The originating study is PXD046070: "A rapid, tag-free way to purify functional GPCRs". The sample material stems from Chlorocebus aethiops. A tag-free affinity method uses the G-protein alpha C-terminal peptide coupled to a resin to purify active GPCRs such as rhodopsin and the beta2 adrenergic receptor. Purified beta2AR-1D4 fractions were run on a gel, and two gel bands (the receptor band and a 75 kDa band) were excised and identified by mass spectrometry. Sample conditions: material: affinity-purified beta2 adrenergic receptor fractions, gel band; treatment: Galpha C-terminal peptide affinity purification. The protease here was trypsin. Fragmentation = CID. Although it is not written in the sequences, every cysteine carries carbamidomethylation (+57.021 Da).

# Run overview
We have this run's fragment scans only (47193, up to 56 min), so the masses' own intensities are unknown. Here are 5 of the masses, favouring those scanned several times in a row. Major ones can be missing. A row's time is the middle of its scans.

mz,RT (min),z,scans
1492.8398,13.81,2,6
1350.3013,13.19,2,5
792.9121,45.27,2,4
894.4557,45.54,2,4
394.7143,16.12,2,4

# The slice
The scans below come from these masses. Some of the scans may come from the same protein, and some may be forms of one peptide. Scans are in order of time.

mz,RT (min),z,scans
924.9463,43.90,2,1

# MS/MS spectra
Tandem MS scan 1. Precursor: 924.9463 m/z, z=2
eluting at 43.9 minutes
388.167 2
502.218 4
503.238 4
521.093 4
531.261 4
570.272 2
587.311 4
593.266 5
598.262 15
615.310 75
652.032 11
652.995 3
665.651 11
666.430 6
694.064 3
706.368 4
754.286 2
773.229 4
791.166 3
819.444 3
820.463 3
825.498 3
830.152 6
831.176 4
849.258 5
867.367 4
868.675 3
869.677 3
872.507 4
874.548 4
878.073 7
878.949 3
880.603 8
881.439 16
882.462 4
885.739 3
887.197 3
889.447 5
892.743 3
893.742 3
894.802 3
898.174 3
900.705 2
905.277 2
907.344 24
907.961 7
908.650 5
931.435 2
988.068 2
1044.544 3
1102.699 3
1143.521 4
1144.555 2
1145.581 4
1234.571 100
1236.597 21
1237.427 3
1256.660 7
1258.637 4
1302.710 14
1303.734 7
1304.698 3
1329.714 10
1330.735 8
Shortlist:
- NLCNIPCSALLSSDITA (70%)
Protein: Lysozyme C (LYZ, P00698, Gallus gallus), a common contaminant, if the peptide is right
Assigned peaks: y6 593.266, y7 706.368, y8 819.444, y12 1234.571, b3 388.167, b4 502.218, b5 615.310, b10 1143.521, b11 1256.660, y9-H2O 872.507, y13-H2O 1329.714, b5-NH3 598.262, y13-H2O isotope 1330.735

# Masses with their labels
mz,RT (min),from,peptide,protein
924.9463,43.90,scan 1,NLCNIPCSALLSSDITA (uncertain),"LYZ of Gallus gallus, a contaminant, if the peptide is right"